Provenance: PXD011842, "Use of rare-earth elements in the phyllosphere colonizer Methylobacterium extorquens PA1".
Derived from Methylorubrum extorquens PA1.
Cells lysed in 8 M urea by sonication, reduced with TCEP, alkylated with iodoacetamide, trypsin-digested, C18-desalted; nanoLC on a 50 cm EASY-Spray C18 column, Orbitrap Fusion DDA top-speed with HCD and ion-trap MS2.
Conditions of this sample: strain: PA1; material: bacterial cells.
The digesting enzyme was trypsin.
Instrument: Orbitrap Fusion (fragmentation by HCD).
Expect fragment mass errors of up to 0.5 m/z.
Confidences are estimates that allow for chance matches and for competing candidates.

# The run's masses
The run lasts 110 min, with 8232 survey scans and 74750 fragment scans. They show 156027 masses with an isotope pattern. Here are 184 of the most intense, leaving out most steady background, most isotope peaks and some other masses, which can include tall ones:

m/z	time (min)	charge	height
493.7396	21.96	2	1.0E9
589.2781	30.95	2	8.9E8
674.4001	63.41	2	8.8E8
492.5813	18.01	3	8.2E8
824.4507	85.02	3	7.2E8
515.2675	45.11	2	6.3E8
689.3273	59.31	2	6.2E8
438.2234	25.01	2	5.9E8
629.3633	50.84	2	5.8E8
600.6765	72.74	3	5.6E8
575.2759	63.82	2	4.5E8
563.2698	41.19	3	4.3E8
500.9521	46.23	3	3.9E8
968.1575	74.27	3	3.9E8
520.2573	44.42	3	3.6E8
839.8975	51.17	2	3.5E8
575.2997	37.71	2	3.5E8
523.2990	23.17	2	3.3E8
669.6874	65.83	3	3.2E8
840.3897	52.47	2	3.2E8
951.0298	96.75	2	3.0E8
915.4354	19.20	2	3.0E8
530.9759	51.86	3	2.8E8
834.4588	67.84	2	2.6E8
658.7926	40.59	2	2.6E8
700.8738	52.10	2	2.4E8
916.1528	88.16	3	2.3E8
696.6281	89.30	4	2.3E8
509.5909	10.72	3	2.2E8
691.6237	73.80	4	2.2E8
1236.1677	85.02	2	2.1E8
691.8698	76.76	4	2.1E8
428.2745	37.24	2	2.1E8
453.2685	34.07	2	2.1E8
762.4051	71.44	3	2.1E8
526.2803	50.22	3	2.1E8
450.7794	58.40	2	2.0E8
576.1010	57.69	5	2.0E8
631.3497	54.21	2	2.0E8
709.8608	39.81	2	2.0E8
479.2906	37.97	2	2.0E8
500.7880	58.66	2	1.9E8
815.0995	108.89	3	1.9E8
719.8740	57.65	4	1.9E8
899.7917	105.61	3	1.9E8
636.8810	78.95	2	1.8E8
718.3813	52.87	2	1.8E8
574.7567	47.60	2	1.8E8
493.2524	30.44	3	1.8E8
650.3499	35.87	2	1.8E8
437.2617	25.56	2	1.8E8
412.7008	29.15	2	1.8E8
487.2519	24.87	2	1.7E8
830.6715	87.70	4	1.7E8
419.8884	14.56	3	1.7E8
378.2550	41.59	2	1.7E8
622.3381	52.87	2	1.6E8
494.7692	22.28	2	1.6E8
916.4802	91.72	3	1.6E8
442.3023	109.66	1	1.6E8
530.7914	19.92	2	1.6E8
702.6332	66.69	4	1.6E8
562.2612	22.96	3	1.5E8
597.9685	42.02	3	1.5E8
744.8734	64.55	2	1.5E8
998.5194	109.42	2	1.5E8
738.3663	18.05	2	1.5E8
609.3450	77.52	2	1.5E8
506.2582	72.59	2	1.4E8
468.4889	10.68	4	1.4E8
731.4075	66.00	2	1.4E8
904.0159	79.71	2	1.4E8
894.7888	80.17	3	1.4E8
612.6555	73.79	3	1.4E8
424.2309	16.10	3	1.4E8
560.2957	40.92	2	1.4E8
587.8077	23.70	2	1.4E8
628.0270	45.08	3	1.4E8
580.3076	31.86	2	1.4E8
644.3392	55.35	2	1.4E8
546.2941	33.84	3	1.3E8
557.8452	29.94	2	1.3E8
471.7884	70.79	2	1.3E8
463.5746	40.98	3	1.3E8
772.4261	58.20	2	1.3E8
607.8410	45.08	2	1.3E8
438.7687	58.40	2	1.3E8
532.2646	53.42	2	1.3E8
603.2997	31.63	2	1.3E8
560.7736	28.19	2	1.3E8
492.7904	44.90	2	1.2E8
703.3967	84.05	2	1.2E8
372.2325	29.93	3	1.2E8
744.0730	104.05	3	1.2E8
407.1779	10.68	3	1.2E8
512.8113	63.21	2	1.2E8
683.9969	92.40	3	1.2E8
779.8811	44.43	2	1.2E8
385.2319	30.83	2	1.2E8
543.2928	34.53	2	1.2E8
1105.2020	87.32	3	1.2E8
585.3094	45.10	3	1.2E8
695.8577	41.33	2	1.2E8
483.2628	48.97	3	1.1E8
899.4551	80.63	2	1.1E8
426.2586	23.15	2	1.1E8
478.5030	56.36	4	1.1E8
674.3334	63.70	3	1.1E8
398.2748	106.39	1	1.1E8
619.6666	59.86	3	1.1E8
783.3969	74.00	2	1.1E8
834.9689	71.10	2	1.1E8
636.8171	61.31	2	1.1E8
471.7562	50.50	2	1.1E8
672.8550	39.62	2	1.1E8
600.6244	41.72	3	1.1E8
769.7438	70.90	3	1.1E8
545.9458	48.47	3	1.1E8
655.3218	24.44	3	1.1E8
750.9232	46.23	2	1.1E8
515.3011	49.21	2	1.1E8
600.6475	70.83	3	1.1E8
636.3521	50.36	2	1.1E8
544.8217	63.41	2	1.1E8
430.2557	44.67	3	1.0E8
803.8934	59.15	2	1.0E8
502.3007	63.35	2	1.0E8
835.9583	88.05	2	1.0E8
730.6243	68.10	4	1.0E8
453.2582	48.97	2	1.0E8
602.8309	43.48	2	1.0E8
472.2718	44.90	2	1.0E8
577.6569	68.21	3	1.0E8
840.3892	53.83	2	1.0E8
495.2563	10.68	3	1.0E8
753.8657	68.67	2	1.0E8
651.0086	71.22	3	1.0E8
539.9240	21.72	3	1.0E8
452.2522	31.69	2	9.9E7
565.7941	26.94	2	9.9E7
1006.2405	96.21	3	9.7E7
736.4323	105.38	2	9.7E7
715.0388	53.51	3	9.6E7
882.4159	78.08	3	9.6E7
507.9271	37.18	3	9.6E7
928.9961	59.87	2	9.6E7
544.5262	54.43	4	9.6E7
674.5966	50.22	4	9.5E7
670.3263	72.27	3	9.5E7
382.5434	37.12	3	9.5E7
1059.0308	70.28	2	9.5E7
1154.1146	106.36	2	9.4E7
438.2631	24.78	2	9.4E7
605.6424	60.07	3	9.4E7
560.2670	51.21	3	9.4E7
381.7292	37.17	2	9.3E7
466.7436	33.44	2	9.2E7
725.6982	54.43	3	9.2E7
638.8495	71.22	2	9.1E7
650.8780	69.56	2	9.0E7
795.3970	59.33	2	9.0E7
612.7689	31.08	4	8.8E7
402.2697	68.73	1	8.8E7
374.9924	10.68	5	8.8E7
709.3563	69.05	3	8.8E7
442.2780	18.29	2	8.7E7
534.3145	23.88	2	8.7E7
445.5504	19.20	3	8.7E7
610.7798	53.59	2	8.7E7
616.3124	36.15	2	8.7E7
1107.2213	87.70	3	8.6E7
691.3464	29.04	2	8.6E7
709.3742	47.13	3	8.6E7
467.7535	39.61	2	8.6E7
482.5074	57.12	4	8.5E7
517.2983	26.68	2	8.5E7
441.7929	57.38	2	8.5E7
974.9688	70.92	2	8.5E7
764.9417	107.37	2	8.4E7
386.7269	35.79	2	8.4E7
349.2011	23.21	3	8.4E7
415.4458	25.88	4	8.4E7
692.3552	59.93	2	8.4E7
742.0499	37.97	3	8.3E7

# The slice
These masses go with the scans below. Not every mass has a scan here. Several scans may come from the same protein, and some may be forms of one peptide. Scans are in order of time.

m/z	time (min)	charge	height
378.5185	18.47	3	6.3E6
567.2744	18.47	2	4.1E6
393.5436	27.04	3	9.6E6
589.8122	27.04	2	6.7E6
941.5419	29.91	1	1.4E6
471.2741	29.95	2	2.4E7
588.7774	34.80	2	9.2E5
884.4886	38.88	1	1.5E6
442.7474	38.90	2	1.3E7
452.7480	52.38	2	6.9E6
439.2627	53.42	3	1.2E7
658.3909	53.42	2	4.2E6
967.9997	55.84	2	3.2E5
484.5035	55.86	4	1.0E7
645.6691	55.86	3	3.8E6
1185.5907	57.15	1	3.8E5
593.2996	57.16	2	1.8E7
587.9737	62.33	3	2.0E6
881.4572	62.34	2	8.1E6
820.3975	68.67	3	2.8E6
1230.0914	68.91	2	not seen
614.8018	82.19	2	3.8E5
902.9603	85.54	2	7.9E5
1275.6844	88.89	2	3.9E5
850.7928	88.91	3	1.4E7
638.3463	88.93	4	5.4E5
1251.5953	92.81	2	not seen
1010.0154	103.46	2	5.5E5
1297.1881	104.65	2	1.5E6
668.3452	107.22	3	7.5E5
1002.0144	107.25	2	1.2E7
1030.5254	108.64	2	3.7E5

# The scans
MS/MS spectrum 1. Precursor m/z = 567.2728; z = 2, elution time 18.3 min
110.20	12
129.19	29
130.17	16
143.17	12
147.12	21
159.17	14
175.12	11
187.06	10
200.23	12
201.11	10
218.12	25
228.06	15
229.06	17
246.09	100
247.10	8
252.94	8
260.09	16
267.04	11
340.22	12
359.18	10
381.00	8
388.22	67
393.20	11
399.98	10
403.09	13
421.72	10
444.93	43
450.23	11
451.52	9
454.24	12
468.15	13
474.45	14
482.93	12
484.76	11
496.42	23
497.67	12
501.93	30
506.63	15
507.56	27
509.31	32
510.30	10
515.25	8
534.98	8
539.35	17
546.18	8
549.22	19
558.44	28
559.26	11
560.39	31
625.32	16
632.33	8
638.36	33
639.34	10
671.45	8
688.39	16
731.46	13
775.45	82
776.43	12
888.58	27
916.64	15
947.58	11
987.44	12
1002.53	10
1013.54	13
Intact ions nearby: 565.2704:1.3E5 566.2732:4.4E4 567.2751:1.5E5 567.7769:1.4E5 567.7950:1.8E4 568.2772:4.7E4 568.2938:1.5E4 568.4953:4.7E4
Fragment annotation:
y1 +K 147.12
y4 +YQA 509.31
y5 +E 638.36
y6 +H 775.45
y6 2+ 388.22
y7 +I 888.58
y7 2+ 444.93
y8 +N 1002.53
y8 2+ 501.93
b2 +MN 246.09
b3 +I 359.18
b5 +HE 625.32
b8 +YQA 987.44
y1-H2O 129.19
y2-H2O 200.23
b2-H2O 228.06
b2-NH3 229.06
a2 or y2 218.12
precursor-H2O 2+ 558.44
imm(H) 110.20
y4 M+1 510.30
y5 M+1 639.34
y6 M+1 776.43
Best hit: MNIHEYQAK
How sure: 0.99

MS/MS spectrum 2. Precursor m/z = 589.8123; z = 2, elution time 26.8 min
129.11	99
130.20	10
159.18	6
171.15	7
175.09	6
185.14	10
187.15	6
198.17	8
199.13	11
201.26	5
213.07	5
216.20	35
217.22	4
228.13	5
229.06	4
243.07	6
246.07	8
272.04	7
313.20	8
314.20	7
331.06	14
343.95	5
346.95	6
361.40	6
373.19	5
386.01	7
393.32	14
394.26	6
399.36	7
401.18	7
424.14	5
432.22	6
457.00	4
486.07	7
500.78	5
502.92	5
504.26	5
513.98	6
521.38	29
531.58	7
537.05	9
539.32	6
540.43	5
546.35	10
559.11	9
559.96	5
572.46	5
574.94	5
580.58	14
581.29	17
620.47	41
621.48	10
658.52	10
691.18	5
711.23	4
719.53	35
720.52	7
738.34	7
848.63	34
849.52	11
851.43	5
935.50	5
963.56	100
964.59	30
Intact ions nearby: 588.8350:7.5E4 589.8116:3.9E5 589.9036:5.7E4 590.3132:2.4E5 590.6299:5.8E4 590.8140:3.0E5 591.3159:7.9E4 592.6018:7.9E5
Fragment annotation:
y1 +R 175.09
y2 +A 246.07
y3 +F 393.32
y4 +Q 521.38
y5 +V 620.47
y6 +V 719.53
y7 +E 848.63
y8 +D 963.56
y9 2+ +K 546.35
b2 +SK 216.20
b3 +D 331.06
b6 +EVV 658.52
y4-NH3 504.26
b2-H2O 198.17
b2-NH3 199.13
b3-H2O 313.20
a4 432.22
y5 M+1 621.48
y6 M+1 720.52
y7 M+1 849.52
y8 M+1 964.59
Best hit: SKDEVVQFAR
How sure: 0.99

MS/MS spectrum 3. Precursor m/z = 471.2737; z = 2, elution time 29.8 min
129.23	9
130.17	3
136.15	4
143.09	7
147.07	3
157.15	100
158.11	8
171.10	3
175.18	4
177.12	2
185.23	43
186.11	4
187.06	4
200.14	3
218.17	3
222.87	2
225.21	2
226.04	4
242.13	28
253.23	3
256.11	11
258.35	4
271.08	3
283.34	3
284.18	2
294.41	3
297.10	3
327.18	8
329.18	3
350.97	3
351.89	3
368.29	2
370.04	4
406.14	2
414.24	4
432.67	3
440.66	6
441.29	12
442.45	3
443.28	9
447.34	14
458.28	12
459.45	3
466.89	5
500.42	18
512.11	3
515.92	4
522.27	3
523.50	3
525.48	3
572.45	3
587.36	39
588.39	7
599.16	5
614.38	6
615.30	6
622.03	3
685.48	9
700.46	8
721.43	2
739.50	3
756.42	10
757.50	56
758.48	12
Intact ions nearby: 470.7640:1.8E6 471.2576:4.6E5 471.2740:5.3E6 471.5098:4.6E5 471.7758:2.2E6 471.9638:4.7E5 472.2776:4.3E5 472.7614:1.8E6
Fragment annotation:
y1 +K 147.07
y2 +A 218.17
y4 +PQ 443.28
y5 +G 500.42
y6 +S 587.36
y7 +L 700.46
y8 +G 757.50
b2 +AL 185.23
b3 +G 242.13
y1-H2O 129.23
y8-H2O 739.50
a2 157.15
y6 M+1 588.39
y8 M+1 758.48
Best hit: ALGLSGPQAK
How sure: 0.99

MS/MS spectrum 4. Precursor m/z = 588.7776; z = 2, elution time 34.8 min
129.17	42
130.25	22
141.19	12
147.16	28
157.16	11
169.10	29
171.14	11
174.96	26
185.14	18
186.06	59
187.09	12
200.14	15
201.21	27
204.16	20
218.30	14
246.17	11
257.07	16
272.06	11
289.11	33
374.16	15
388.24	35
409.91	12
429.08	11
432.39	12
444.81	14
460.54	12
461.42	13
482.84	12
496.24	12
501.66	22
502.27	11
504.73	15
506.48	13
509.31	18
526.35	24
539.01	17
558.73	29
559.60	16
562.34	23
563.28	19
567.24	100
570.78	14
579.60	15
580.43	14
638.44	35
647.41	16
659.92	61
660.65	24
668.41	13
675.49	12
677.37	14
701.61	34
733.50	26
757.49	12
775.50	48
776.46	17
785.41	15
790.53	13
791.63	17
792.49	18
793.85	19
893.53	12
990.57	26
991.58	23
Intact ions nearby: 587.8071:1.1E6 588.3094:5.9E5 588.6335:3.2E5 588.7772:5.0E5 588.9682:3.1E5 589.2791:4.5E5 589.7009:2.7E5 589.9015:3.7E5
Against scan 1, this peptide measures about 43.01 Da heavier. The peaks in common include that scan's y4, y5, y6, y6 2+ and y7 2+. Moved by the same mass: that scan's b2 to 289.11, b5 to 668.41.
Fragment annotation:
y2 +AK 218.30
y4 +YQ 509.31
y5 +E 638.44
y6 +H 775.50
y6 2+ 388.24
y7 2+ +I 444.81
b1 +(+43.01)-M 174.96
b2 +N 289.11
b5 +IHE 668.41
y1-H2O 129.17
y2-H2O 200.14
y2-NH3 201.21
b2-NH3 272.06
a3 374.16
y1 or a1 147.16
y6 M+1 776.46
Best hit: (+43.01)-MNIHEYQAK
How sure: 0.85
Not ruled out: another sequence or form - 0.15

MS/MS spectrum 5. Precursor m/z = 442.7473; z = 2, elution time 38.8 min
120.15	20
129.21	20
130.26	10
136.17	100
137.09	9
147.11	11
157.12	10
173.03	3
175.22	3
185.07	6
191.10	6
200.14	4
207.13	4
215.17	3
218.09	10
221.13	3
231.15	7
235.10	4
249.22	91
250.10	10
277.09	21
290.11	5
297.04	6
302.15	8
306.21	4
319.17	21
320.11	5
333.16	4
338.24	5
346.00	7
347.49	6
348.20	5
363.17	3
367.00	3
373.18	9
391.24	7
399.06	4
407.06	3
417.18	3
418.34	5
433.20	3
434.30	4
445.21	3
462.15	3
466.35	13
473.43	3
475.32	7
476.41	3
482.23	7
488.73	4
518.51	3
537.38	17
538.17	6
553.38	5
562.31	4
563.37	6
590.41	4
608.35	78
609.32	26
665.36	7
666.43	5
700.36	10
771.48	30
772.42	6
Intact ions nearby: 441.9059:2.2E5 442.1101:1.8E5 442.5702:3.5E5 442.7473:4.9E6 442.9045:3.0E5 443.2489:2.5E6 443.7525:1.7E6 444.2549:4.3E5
Fragment annotation:
y1 +K 147.11
y2 +A 218.09
y3 +T 319.17
y4 +F 466.35
y5 +A 537.38
y6 +A 608.35
y7 +Y 771.48
b2 +LY 277.09
b3 +A 348.20
y1-H2O 129.21
y2-H2O 200.14
y3-NH3 302.15
y6-H2O 590.41
a2 249.22
imm(F) 120.15
imm(Y) 136.17
y6 M+1 609.32
y7 M+1 772.42
Best hit: LYAAFTAK
How sure: 0.99

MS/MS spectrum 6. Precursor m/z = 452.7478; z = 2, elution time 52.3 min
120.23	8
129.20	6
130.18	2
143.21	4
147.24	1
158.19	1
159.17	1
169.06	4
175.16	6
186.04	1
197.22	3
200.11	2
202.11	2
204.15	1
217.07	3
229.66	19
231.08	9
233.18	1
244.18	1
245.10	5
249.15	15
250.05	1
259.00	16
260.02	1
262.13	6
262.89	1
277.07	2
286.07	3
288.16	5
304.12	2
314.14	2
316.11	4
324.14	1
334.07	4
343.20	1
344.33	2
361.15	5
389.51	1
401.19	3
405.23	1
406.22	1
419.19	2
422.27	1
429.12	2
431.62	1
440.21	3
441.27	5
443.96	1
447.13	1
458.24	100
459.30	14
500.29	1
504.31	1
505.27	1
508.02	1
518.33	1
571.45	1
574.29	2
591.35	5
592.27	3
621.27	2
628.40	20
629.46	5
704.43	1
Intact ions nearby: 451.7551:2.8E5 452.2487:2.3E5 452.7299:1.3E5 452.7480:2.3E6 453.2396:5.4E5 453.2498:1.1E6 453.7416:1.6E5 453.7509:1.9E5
Fragment annotation:
y1 +R 175.16
y2 +S 262.13
y3 +V 361.15
y4 +P 458.24
y4 2+ 229.66
y6 +GL 628.40
b2 +EF 277.07
b3 +G 334.07
y2-NH3 245.10
y4-H2O 440.21
y4-NH3 441.27
b2-H2O 259.00
b3-H2O 316.11
b4-H2O 429.12
a2 249.15
imm(F) 120.23
y4 M+1 459.30
y6 M+1 629.46
Best hit: EFGLPVSR
How sure: 0.99

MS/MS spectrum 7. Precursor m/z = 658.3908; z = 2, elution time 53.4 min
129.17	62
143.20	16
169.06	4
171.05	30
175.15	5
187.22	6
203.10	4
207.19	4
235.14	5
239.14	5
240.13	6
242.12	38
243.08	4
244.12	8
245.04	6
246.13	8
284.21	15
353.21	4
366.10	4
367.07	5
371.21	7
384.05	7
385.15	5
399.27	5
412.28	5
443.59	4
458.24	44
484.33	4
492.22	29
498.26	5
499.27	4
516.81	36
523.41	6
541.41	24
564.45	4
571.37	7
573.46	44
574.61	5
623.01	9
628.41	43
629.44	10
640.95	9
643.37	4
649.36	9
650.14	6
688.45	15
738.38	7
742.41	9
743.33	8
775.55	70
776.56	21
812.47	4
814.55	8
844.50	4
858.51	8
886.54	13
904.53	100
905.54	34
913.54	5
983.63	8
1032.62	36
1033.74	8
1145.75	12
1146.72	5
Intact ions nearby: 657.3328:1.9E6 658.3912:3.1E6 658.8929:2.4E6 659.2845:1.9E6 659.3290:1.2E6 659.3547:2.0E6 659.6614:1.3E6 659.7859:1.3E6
Compared with scan 6, the neutral mass is about 411.29 Da heavier. The peaks in common include scan 6's y1, y4 and y6. Shifted by that mass: that scan's b2 to 688.45 (b6 here).
Fragment annotation:
y1 +R 175.15
y4 +PVS 458.24
y5 +L 571.37
y6 +G 628.41
y7 +F 775.55
y8 +E 904.53
y9 +K 1032.62
y9 2+ 516.81
y10 +L 1145.75
y10 2+ 573.46
y11 2+ +V 623.01
b2 +AV 171.05
b3 +L 284.21
b4 +K 412.28
b5 +E 541.41
b6 +F 688.45
b8 +GL 858.51
y2-H2O 244.12
y8-H2O 886.54
b5-H2O 523.41
a2 143.20
precursor-H2O 2+ 649.36
y6 M+1 629.44
y7 M+1 776.56
y8 M+1 905.54
y9 M+1 1033.74
y10 M+1 1146.72
Best hit: AVLKEFGLPVSR
How sure: 0.99

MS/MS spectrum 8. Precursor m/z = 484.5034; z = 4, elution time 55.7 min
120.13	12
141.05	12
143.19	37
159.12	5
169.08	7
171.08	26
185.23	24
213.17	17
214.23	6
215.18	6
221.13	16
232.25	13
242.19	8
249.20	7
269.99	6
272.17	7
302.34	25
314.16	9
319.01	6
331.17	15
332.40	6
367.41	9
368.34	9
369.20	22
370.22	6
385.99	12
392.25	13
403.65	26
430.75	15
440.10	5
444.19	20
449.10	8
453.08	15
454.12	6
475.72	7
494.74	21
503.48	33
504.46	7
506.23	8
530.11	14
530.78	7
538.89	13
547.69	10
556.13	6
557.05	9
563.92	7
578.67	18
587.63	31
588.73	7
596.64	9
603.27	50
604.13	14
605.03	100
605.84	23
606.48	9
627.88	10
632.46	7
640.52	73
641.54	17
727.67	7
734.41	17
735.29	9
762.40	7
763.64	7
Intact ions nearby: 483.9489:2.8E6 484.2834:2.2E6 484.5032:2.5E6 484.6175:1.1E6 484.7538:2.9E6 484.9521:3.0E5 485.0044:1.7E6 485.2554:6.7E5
Fragment annotation:
y2 +GR 232.25
y3 +H 369.20
y4 +H 506.23
y5 +P 603.27
y5 2+ 302.34
y6 +M 734.41
y9 2+ +TGI 503.48
y10 2+ +A 538.89
y11 2+ +P 587.63
b2 +IV 213.17
b3 +T 314.16
b7 762.40
y2-NH3 215.18
a2 or y3 2+ 185.23
imm(F) 120.13
y3 M+1 370.22
y5 M+1 604.13
y6 M+1 735.29
Best hit: IVTFSVDPATGIMPHHGR
How sure: 0.99

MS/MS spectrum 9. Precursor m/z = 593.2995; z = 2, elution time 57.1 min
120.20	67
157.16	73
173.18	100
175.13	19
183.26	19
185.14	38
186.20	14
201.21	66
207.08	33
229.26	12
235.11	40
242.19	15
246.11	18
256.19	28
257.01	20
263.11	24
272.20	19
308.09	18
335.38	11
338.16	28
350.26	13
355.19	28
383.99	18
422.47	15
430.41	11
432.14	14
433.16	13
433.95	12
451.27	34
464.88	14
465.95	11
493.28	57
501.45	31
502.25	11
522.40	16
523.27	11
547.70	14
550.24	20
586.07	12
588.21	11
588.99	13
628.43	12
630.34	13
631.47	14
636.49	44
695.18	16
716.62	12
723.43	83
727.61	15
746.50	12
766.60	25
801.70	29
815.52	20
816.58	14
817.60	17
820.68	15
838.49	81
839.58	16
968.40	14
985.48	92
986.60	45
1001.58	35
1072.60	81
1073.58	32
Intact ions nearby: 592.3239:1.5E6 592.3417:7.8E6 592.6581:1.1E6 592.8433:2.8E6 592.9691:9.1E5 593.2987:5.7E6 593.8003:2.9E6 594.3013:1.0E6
Fragment annotation:
y1 +R 175.13
y2 +Y 338.16
y3 +L 451.27
y4 +A 522.40
y5 +N 636.49
y6 +S 723.43
y7 +D 838.49
y8 +F 985.48
y8 2+ 493.28
y9 +S 1072.60
b2 +IS 201.21
b5 +FDS 550.24
y1-H2O 157.16
b2-H2O 183.26
a2 173.18
imm(F) 120.20
y7 M+1 839.58
y8 M+1 986.60
y9 M+1 1073.58
Best hit: ISFDSNALYR
How sure: 0.99

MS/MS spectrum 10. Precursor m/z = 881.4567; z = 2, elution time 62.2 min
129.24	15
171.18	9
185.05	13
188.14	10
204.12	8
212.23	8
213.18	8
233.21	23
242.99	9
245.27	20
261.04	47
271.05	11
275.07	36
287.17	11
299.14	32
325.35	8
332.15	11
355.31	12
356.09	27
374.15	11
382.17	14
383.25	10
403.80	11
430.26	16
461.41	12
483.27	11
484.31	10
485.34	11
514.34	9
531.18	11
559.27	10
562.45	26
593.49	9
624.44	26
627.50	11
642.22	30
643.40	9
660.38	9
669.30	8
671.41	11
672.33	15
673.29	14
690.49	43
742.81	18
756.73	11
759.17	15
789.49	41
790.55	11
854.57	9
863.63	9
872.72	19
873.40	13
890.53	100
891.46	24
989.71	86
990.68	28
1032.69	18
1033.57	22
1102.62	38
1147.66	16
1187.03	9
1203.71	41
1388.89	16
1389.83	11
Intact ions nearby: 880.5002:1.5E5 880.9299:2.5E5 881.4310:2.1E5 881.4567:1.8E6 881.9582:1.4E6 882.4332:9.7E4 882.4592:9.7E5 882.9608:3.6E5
Fragment annotation:
y2 +GK 204.12
y3 +A 275.07
y5 +GE 461.41
y6 +T 562.45
y7 +Q 690.49
y8 +V 789.49
y9 +T 890.53
y10 +V 989.71
y11 +L 1102.62
y12 +T 1203.71
y14 +GQ 1388.89
b2 +EM 261.04
b3 +L 374.15
b5 +GQ 559.27
b6 +T 660.38
y1-H2O 129.24
y7-H2O 672.33
b3-H2O 356.09
b6-H2O 642.22
b8-H2O 854.57
a2 233.21
y8 M+1 790.55
y9 M+1 891.46
y10 M+1 990.68
y14 M+1 1389.83
Best hit: EMLGQTLVTVQTGEAGK
How sure: 0.99

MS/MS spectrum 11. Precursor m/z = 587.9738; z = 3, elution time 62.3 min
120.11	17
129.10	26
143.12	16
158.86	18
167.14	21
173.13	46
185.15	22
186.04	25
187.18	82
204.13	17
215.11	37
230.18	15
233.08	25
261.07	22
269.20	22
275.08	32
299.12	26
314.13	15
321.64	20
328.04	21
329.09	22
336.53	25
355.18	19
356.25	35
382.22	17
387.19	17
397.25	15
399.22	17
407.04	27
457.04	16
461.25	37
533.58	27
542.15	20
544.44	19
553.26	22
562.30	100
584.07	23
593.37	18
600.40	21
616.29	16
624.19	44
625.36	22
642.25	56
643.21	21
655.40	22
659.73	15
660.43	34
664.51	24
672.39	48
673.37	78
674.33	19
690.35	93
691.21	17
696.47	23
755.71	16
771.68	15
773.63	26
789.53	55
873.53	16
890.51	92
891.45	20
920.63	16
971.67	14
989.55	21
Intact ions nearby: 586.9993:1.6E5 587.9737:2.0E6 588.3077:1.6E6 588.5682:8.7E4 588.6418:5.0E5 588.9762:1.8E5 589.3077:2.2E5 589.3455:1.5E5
Same neutral mass as scan 10, at another charge and at about the same time. The peaks in common include that scan's y2, y3, y5, y6, y7, y8, y9 and y10.
Fragment annotation:
y2 +GK 204.13
y3 +A 275.08
y5 +GE 461.25
y6 +T 562.30
y7 +Q 690.35
y8 +V 789.53
y9 +T 890.51
y10 +V 989.55
b2 +EM 261.07
b6 660.43
b3-H2O 356.25
a2 233.08
b6-H2O or b12-H2O 2+ 642.25
y7 M+1 691.21
y9 M+1 891.45
Best hit: EMLGQTLVTVQTGEAGK
How sure: 0.99

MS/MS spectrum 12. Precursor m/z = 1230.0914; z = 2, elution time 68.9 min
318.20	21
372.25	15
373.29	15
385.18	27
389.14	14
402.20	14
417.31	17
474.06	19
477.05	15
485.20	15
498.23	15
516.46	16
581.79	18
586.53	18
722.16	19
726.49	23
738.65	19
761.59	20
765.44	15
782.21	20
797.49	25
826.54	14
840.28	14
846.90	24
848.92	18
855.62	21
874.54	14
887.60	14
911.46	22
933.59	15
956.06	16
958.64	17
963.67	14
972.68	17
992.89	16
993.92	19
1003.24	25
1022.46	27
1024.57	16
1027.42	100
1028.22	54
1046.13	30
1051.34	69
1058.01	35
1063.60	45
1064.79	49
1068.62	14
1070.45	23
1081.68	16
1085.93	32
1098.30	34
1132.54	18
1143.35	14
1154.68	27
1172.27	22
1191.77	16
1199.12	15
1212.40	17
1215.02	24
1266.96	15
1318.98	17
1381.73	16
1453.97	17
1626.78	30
Fragment annotation:
y3 +PEK 373.29
y6 +HDT 726.49
y7 +A 797.49
y9 +QV 1024.57
y12 +DIE 1381.73
y15 +GGM 1626.78
y18 2+ +STE 972.68
b3 +VAF 318.20
b4 +V 417.31
b5 +V 516.46
b5-H2O 498.23
Best hit: VAFVVSTEGGMDIEQVAHDTPEK
How sure: 0.99

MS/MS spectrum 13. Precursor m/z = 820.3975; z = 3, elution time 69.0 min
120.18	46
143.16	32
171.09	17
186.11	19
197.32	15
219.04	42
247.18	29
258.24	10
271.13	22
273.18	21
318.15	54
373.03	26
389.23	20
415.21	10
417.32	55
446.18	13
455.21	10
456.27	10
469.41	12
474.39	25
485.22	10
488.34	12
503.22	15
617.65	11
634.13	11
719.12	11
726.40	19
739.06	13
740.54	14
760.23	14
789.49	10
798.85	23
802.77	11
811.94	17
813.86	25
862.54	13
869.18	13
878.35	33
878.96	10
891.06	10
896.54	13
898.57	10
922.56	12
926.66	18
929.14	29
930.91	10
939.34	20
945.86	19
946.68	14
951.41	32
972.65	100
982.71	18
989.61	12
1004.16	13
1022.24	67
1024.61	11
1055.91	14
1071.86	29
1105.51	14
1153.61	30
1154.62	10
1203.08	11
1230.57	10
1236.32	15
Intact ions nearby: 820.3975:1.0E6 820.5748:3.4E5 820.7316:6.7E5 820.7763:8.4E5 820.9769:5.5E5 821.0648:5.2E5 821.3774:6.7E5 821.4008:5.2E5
Same neutral mass as scan 12, at another charge and at about the same time. The peaks in common include scan 12's b3, b4, y6, y9 and y18 2+.
Fragment annotation:
y4 474.39
y6 +HD 726.40
y8 +VA 896.54
y9 +Q 1024.61
y10 +E 1153.61
y11 2+ +I 634.13
y15 2+ 813.86
y16 2+ +E 878.35
y17 2+ +T 929.14
y18 2+ +S 972.65
y19 2+ +V 1022.24
y20 2+ +V 1071.86
b2 +VA 171.09
b3 +F 318.15
b4 +V 417.32
y2-H2O 258.24
y4-H2O 456.27
a2 143.16
a5 488.34
a9 862.54
imm(F) 120.18
y10 M+1 1154.62
Best hit: VAFVVSTEGGMDIEQVAHDTPEK
How sure: 0.99

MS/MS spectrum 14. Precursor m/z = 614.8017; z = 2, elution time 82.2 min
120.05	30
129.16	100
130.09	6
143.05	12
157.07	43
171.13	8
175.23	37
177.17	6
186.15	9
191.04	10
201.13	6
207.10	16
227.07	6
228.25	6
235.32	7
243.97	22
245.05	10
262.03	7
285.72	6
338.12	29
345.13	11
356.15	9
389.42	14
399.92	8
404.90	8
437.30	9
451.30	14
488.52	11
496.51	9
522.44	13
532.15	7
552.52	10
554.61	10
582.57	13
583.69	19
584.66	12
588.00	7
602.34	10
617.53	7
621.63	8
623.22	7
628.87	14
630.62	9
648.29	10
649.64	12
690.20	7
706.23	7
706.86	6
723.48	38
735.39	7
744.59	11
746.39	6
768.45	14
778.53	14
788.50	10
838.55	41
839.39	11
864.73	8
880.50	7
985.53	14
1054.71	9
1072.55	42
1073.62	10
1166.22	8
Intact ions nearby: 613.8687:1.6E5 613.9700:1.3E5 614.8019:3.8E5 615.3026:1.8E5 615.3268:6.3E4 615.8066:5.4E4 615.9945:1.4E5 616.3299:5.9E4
Against scan 9, this peptide measures about 43.00 Da heavier. Shared peaks include that scan's y1, y2, y3, y4, y6, y7, y8 and y9. Shifted by that mass: scan 9's b2 to 243.97.
Fragment annotation:
y1 +R 175.23
y2 +Y 338.12
y3 +L 451.30
y4 +A 522.44
y6 +SN 723.48
y7 +D 838.55
y8 +F 985.53
y9 +S 1072.55
b1 +(+43.01)-I 157.07
b2 +S 243.97
b7 778.53
b6-NH3 690.20
a1 129.16
imm(F) 120.05
y7 M+1 839.39
y9 M+1 1073.62
Best hit: (+43.01)-ISFDSNALYR
How sure: 0.90

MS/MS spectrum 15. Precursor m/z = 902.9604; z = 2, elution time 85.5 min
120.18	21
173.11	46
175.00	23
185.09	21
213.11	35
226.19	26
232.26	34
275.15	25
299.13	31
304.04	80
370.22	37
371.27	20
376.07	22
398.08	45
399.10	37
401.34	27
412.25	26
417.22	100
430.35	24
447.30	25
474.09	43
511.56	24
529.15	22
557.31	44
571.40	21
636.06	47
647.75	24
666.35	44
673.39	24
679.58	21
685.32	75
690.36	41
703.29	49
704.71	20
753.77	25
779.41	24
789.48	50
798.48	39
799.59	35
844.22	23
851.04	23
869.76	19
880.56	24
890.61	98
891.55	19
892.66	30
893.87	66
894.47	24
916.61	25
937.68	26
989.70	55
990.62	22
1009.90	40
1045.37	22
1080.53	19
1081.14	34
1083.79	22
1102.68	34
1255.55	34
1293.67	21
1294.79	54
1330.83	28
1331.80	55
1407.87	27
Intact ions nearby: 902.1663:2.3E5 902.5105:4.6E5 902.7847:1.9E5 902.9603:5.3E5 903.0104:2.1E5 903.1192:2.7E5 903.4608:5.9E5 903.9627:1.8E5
Against scan 11, this peptide measures about 43.01 Da heavier. Recurring here: that scan's y3, y7, y8, y9 and y10. Shifted by that mass: that scan's b2 to 304.04, b6 to 703.29.
Fragment annotation:
y3 +AGK 275.15
y7 690.36
y8 +V 789.48
y9 +T 890.61
y10 +V 989.70
y11 +L 1102.68
y13 +QT 1331.80
y13 2+ 666.35
b1 +(+43.01)-E 173.11
b2 +M 304.04
b3 +L 417.22
b6 +GQT 703.29
y7-NH3 673.39
b6-H2O 685.32
b7-H2O 798.48
precursor-H2O 2+ 893.87
y9 M+1 891.55
y10 M+1 990.62
Best hit: (+43.01)-EMLGQTLVTVQTGEAGK
How sure: 0.90

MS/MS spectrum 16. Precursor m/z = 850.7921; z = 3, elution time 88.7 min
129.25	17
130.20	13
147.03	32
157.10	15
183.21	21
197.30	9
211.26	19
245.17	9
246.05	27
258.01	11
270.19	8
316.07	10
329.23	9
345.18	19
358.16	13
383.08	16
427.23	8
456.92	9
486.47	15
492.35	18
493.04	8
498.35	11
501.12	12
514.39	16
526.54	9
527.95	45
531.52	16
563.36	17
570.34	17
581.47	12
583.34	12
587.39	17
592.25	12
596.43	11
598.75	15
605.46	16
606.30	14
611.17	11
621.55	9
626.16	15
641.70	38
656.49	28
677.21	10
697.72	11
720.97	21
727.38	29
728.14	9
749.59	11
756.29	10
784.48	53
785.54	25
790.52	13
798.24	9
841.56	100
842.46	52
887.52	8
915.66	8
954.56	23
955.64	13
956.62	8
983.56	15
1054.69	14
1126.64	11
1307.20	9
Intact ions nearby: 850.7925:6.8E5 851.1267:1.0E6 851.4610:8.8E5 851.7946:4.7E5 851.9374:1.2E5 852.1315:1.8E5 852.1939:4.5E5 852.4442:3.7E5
Fragment annotation:
y1 +K 147.03
y2 +V 246.05
y3 +V 345.18
y4 +W 531.52
y6 +PV 727.38
y7 +G 784.48
y8 +G 841.56
y9 +L 954.56
b2 +GV 157.10
b11 2+ 570.34
b13 2+ +AA 641.70
b14 2+ +A 677.21
y7 M+1 785.54
y8 M+1 842.46
y9 M+1 955.64
Best hit: GVPIFKPEEAAAAADELGGPVWVVK
How sure: 0.99

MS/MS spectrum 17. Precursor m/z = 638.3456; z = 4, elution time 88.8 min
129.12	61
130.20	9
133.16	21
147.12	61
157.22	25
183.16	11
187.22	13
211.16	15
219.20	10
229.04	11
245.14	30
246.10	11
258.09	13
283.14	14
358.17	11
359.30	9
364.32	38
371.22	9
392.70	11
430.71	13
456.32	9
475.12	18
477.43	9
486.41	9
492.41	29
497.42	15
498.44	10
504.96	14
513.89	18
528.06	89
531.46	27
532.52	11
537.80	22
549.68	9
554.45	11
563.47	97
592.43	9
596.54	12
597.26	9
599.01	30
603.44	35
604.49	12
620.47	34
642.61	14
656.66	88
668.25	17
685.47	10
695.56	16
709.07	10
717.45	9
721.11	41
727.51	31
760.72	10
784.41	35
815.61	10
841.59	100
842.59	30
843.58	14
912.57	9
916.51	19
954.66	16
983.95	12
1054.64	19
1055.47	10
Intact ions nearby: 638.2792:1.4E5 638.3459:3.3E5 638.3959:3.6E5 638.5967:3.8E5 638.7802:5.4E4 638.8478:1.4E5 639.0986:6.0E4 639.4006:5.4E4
The same neutral mass as scan 16, in a different charge state and at about the same time. Shared peaks include scan 16's b2, y1, y4, y6, y7, y8 and y9.
Fragment annotation:
y1 +K 147.12
y4 +WVV 531.46
y6 +PV 727.51
y6 2+ 364.32
y7 +G 784.41
y8 +G 841.59
y9 +L 954.66
b2 +GV 157.22
b6 642.61
b19 2+ 912.57
a2 or y1-H2O 129.12
y4 M+1 532.52
y8 M+1 842.59
Best hit: GVPIFKPEEAAAAADELGGPVWVVK
How sure: 0.90

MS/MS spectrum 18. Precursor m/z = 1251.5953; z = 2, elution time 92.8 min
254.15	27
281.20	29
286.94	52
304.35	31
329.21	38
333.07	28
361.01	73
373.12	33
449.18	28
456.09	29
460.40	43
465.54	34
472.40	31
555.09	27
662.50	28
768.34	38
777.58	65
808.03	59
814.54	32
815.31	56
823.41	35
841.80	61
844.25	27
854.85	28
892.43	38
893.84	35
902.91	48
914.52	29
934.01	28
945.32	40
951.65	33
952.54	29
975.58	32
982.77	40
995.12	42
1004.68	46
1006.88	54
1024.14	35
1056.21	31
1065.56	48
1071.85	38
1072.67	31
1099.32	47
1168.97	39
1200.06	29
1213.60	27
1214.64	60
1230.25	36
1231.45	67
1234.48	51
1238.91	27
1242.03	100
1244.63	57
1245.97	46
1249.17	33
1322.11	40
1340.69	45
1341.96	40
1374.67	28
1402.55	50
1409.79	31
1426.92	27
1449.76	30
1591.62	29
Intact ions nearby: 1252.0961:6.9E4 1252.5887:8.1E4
Fragment annotation: no ion series assigned
Best hit: no peptide assigned

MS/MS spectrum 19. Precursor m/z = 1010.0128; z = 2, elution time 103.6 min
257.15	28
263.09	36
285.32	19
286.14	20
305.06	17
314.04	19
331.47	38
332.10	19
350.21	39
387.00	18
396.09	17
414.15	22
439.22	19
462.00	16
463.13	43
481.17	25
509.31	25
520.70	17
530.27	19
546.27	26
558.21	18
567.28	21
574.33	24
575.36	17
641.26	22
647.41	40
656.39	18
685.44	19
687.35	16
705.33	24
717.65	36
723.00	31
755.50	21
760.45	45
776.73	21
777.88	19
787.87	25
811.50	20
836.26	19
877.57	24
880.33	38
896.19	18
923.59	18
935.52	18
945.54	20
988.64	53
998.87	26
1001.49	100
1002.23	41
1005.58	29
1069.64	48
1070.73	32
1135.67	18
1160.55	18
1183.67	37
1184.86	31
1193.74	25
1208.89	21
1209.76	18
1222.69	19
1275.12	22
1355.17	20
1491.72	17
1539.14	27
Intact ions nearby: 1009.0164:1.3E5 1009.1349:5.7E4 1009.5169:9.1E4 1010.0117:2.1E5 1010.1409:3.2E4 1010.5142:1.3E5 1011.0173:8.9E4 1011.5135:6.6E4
Fragment annotation:
y6 546.27
y7 +T 647.41
y8 +L 760.45
y11 +PLV 1069.64
y12 +N 1183.67
b2 +DM(+15.99) 263.09
b3 +S 350.21
b4 +M 481.17
b7 +LEI 836.26
b10 +NPL 1160.55
b3-H2O 332.10
b4-H2O 463.13
b6-H2O 705.33
precursor-H2O 2+ 1001.49
y11 M+1 1070.73
y12 M+1 1184.86
Best hit: DM(+15.99)SMLEINPLVLTGDGGLK
How sure: 0.99

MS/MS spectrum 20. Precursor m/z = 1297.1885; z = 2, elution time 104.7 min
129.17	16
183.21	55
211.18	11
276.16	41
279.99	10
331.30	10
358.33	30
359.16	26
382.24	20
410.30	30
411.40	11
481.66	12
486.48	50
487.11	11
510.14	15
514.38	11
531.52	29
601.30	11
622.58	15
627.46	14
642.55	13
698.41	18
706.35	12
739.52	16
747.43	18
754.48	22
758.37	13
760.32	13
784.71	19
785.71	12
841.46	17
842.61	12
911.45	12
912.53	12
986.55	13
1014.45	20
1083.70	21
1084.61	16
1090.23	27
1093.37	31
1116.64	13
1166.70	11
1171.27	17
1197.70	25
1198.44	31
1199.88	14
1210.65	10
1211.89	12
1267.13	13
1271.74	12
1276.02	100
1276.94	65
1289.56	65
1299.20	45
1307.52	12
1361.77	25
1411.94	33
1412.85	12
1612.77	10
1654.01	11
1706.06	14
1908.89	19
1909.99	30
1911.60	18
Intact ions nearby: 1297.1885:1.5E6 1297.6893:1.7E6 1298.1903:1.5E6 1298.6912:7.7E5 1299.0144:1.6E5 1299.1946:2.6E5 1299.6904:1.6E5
Fragment annotation:
y4 531.52
y7 +GPV 784.71
y8 +G 841.46
y14 1411.94
y14 2+ 706.35
y19 1908.89
y23 2+ 1197.70
b4 410.30
b8 911.45
b12 2+ 627.46
y1-H2O 129.17
y4-NH3 514.38
a4 382.24
a7 754.48
y10 or a10 1083.70
b4 M+1 411.40
y7 M+1 785.71
y8 M+1 842.61
y14 M+1 1412.85
Best hit: (+43.01)-GVPIFKPEEAAAAADELGGPVWVVK
How sure: 0.20
Not ruled out: GVPIFK(+43.01)PEEAAAAADELGGPVWVVK - 0.15; another sequence or form - 0.65
The site of the modification is ambiguous.

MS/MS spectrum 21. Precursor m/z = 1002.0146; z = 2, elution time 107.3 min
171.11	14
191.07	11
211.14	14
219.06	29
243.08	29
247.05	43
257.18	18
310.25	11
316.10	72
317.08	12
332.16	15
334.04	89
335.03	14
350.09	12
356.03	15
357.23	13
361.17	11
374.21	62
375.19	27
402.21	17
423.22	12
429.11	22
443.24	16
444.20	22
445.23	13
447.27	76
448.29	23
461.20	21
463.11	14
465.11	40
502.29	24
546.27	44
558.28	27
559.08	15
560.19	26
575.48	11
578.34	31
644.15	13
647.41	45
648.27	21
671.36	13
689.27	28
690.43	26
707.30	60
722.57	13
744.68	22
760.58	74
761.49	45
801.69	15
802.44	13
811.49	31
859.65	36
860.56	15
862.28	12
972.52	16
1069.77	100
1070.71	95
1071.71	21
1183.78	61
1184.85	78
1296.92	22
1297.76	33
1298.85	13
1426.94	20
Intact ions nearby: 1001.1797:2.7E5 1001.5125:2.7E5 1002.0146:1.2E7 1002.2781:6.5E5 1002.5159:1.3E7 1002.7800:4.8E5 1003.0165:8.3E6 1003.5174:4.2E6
Compared with scan 19, this peptide measures about 16.00 Da lighter. Recurring here: that scan's y6, y7, y8, y11 and y12. Shifted by that mass: scan 19's b2 to 247.05, b3 to 334.04, b4 to 465.11.
Fragment annotation:
y4 374.21
y6 +GD 546.27
y7 +T 647.41
y8 +L 760.58
y9 +V 859.65
y10 +L 972.52
y11 +P 1069.77
y12 +N 1183.78
y13 +I 1296.92
b2 +DM 247.05
b3 +S 334.04
b4 +M 465.11
b5 +L 578.34
b6 +E 707.30
b3-H2O 316.10
b4-H2O 447.27
b5-H2O 560.19
b6-H2O 689.27
a2 219.06
b4-H2O M+1 448.29
y7 M+1 648.27
y8 M+1 761.49
y9 M+1 860.56
Best hit: DMSMLEINPLVLTGDGGLK
How sure: 0.99

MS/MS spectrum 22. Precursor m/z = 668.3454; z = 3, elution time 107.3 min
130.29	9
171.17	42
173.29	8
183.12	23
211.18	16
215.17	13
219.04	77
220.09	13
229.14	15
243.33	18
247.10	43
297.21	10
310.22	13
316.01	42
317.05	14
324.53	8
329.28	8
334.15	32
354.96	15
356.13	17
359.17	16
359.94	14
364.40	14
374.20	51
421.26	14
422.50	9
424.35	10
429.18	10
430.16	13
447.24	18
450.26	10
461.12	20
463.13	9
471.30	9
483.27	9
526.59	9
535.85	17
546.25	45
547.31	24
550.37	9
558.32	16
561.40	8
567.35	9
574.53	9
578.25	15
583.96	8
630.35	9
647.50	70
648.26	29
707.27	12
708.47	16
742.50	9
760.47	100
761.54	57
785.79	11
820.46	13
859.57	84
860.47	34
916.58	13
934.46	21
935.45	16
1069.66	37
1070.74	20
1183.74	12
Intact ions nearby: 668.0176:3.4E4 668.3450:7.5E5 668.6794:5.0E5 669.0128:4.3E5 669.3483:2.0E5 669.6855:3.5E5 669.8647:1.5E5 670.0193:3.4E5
Same neutral mass as scan 21, in a different charge state and at about the same time. Shared peaks include that scan's b6, y4, y6, y7, y8, y9, y11 and y12.
Fragment annotation:
y4 374.20
y6 +GD 546.25
y7 +T 647.50
y8 +L 760.47
y9 +V 859.57
y9 2+ 430.16
y11 +PL 1069.66
y12 +N 1183.74
b2 +DM 247.10
b3 +S 334.15
b5 +ML 578.25
b6 +E 707.27
b7 +I 820.46
b8 +N 934.46
y5-H2O 471.30
y7-NH3 630.35
b2-H2O 229.14
b4-H2O 447.24
a2 219.04
y8 M+1 761.54
y9 M+1 860.47
y11 M+1 1070.74
Best hit: DMSMLEINPLVLTGDGGLK
How sure: 0.99

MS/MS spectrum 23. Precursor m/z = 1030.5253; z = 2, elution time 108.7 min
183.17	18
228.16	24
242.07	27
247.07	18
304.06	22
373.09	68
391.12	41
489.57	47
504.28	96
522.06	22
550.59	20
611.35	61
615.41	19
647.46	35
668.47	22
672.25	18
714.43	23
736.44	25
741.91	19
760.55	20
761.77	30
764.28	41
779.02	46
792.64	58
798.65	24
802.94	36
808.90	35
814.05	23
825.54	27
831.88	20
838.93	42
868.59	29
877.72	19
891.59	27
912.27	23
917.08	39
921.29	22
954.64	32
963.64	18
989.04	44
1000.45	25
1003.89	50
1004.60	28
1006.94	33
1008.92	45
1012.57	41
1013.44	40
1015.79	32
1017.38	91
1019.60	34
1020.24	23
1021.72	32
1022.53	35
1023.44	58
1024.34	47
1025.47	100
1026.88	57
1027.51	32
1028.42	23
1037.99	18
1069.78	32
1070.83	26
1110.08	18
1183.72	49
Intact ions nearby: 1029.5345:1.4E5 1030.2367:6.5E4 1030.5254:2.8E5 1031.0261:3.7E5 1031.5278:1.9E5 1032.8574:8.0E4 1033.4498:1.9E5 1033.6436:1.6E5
Compared with scan 21, the neutral mass is about 57.02 Da heavier. Shared peaks include scan 21's y7, y8, y11 and y12. Shifted by that mass: scan 21's b2 to 304.06, b3 to 391.12, b4 to 522.06, b6 to 764.28.
Fragment annotation:
y7 647.46
y8 +L 760.55
y11 +PLV 1069.78
y12 +N 1183.72
b2 +(+57.02)-DM 304.06
b3 +S 391.12
b4 +M 522.06
b6 +LE 764.28
b3-H2O 373.09
b4-H2O 504.28
a6 736.44
precursor-H2O 2+ 1021.72
y11 M+1 1070.83
Best hit: (+57.02)-DMSMLEINPLVLTGDGGLK
How sure: 0.75
Not ruled out: another sequence or form - 0.25

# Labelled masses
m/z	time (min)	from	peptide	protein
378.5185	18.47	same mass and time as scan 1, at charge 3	MNIHEYQAK	sucC
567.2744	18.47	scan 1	MNIHEYQAK	sucC
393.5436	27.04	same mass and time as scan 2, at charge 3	SKDEVVQFAR	sucC
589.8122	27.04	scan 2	SKDEVVQFAR	sucC
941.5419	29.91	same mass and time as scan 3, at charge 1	ALGLSGPQAK	sucC
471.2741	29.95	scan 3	ALGLSGPQAK	sucC
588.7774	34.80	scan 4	(+43.01)-MNIHEYQAK	sucC
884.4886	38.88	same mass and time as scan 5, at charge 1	LYAAFTAK	sucC
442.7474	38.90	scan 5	LYAAFTAK	sucC
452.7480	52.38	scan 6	EFGLPVSR	sucC
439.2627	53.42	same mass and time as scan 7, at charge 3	AVLKEFGLPVSR	sucC
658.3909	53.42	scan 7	AVLKEFGLPVSR	sucC
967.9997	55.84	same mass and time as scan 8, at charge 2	IVTFSVDPATGIMPHHGR	sucC
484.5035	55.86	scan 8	IVTFSVDPATGIMPHHGR	sucC
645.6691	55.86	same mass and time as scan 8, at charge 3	IVTFSVDPATGIMPHHGR	sucC
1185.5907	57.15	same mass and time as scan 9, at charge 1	ISFDSNALYR	sucC
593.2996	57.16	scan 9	ISFDSNALYR	sucC
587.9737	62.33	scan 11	EMLGQTLVTVQTGEAGK	sucC
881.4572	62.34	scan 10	EMLGQTLVTVQTGEAGK	sucC
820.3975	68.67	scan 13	VAFVVSTEGGMDIEQVAHDTPEK	sucC
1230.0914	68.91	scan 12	VAFVVSTEGGMDIEQVAHDTPEK	sucC
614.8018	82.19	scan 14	(+43.01)-ISFDSNALYR	sucC
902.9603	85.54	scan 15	(+43.01)-EMLGQTLVTVQTGEAGK	sucC
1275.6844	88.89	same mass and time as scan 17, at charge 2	GVPIFKPEEAAAAADELGGPVWVVK	sucC
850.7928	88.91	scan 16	GVPIFKPEEAAAAADELGGPVWVVK	sucC
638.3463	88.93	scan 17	GVPIFKPEEAAAAADELGGPVWVVK	sucC
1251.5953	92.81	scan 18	no label	-
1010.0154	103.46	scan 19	DM(+15.99)SMLEINPLVLTGDGGLK	sucC
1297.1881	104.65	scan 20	(+43.01)-GVPIFKPEEAAAAADELGGPVWVVK (only a guess)	sucC, if the peptide is right
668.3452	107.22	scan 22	DMSMLEINPLVLTGDGGLK	sucC
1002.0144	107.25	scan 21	DMSMLEINPLVLTGDGGLK	sucC
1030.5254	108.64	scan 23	(+57.02)-DMSMLEINPLVLTGDGGLK (uncertain)	sucC, if the peptide is right

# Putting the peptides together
- Scans 1, 2, 3, 4, 5, 6, 7, 8, 9, 10, 11, 12, 13, 14, 15, 16, 17, 19, 21 and 22: 12 peptides of Succinate--CoA ligase [ADP-forming] subunit beta (sucC, A0A1S1P7B2, Methylorubrum extorquens). These scans cover residues 1-46, 75-101, 131-171, 176-185, 194-220 and 226-235 of its 398 residues. Scans 20 and 23 may belong here too.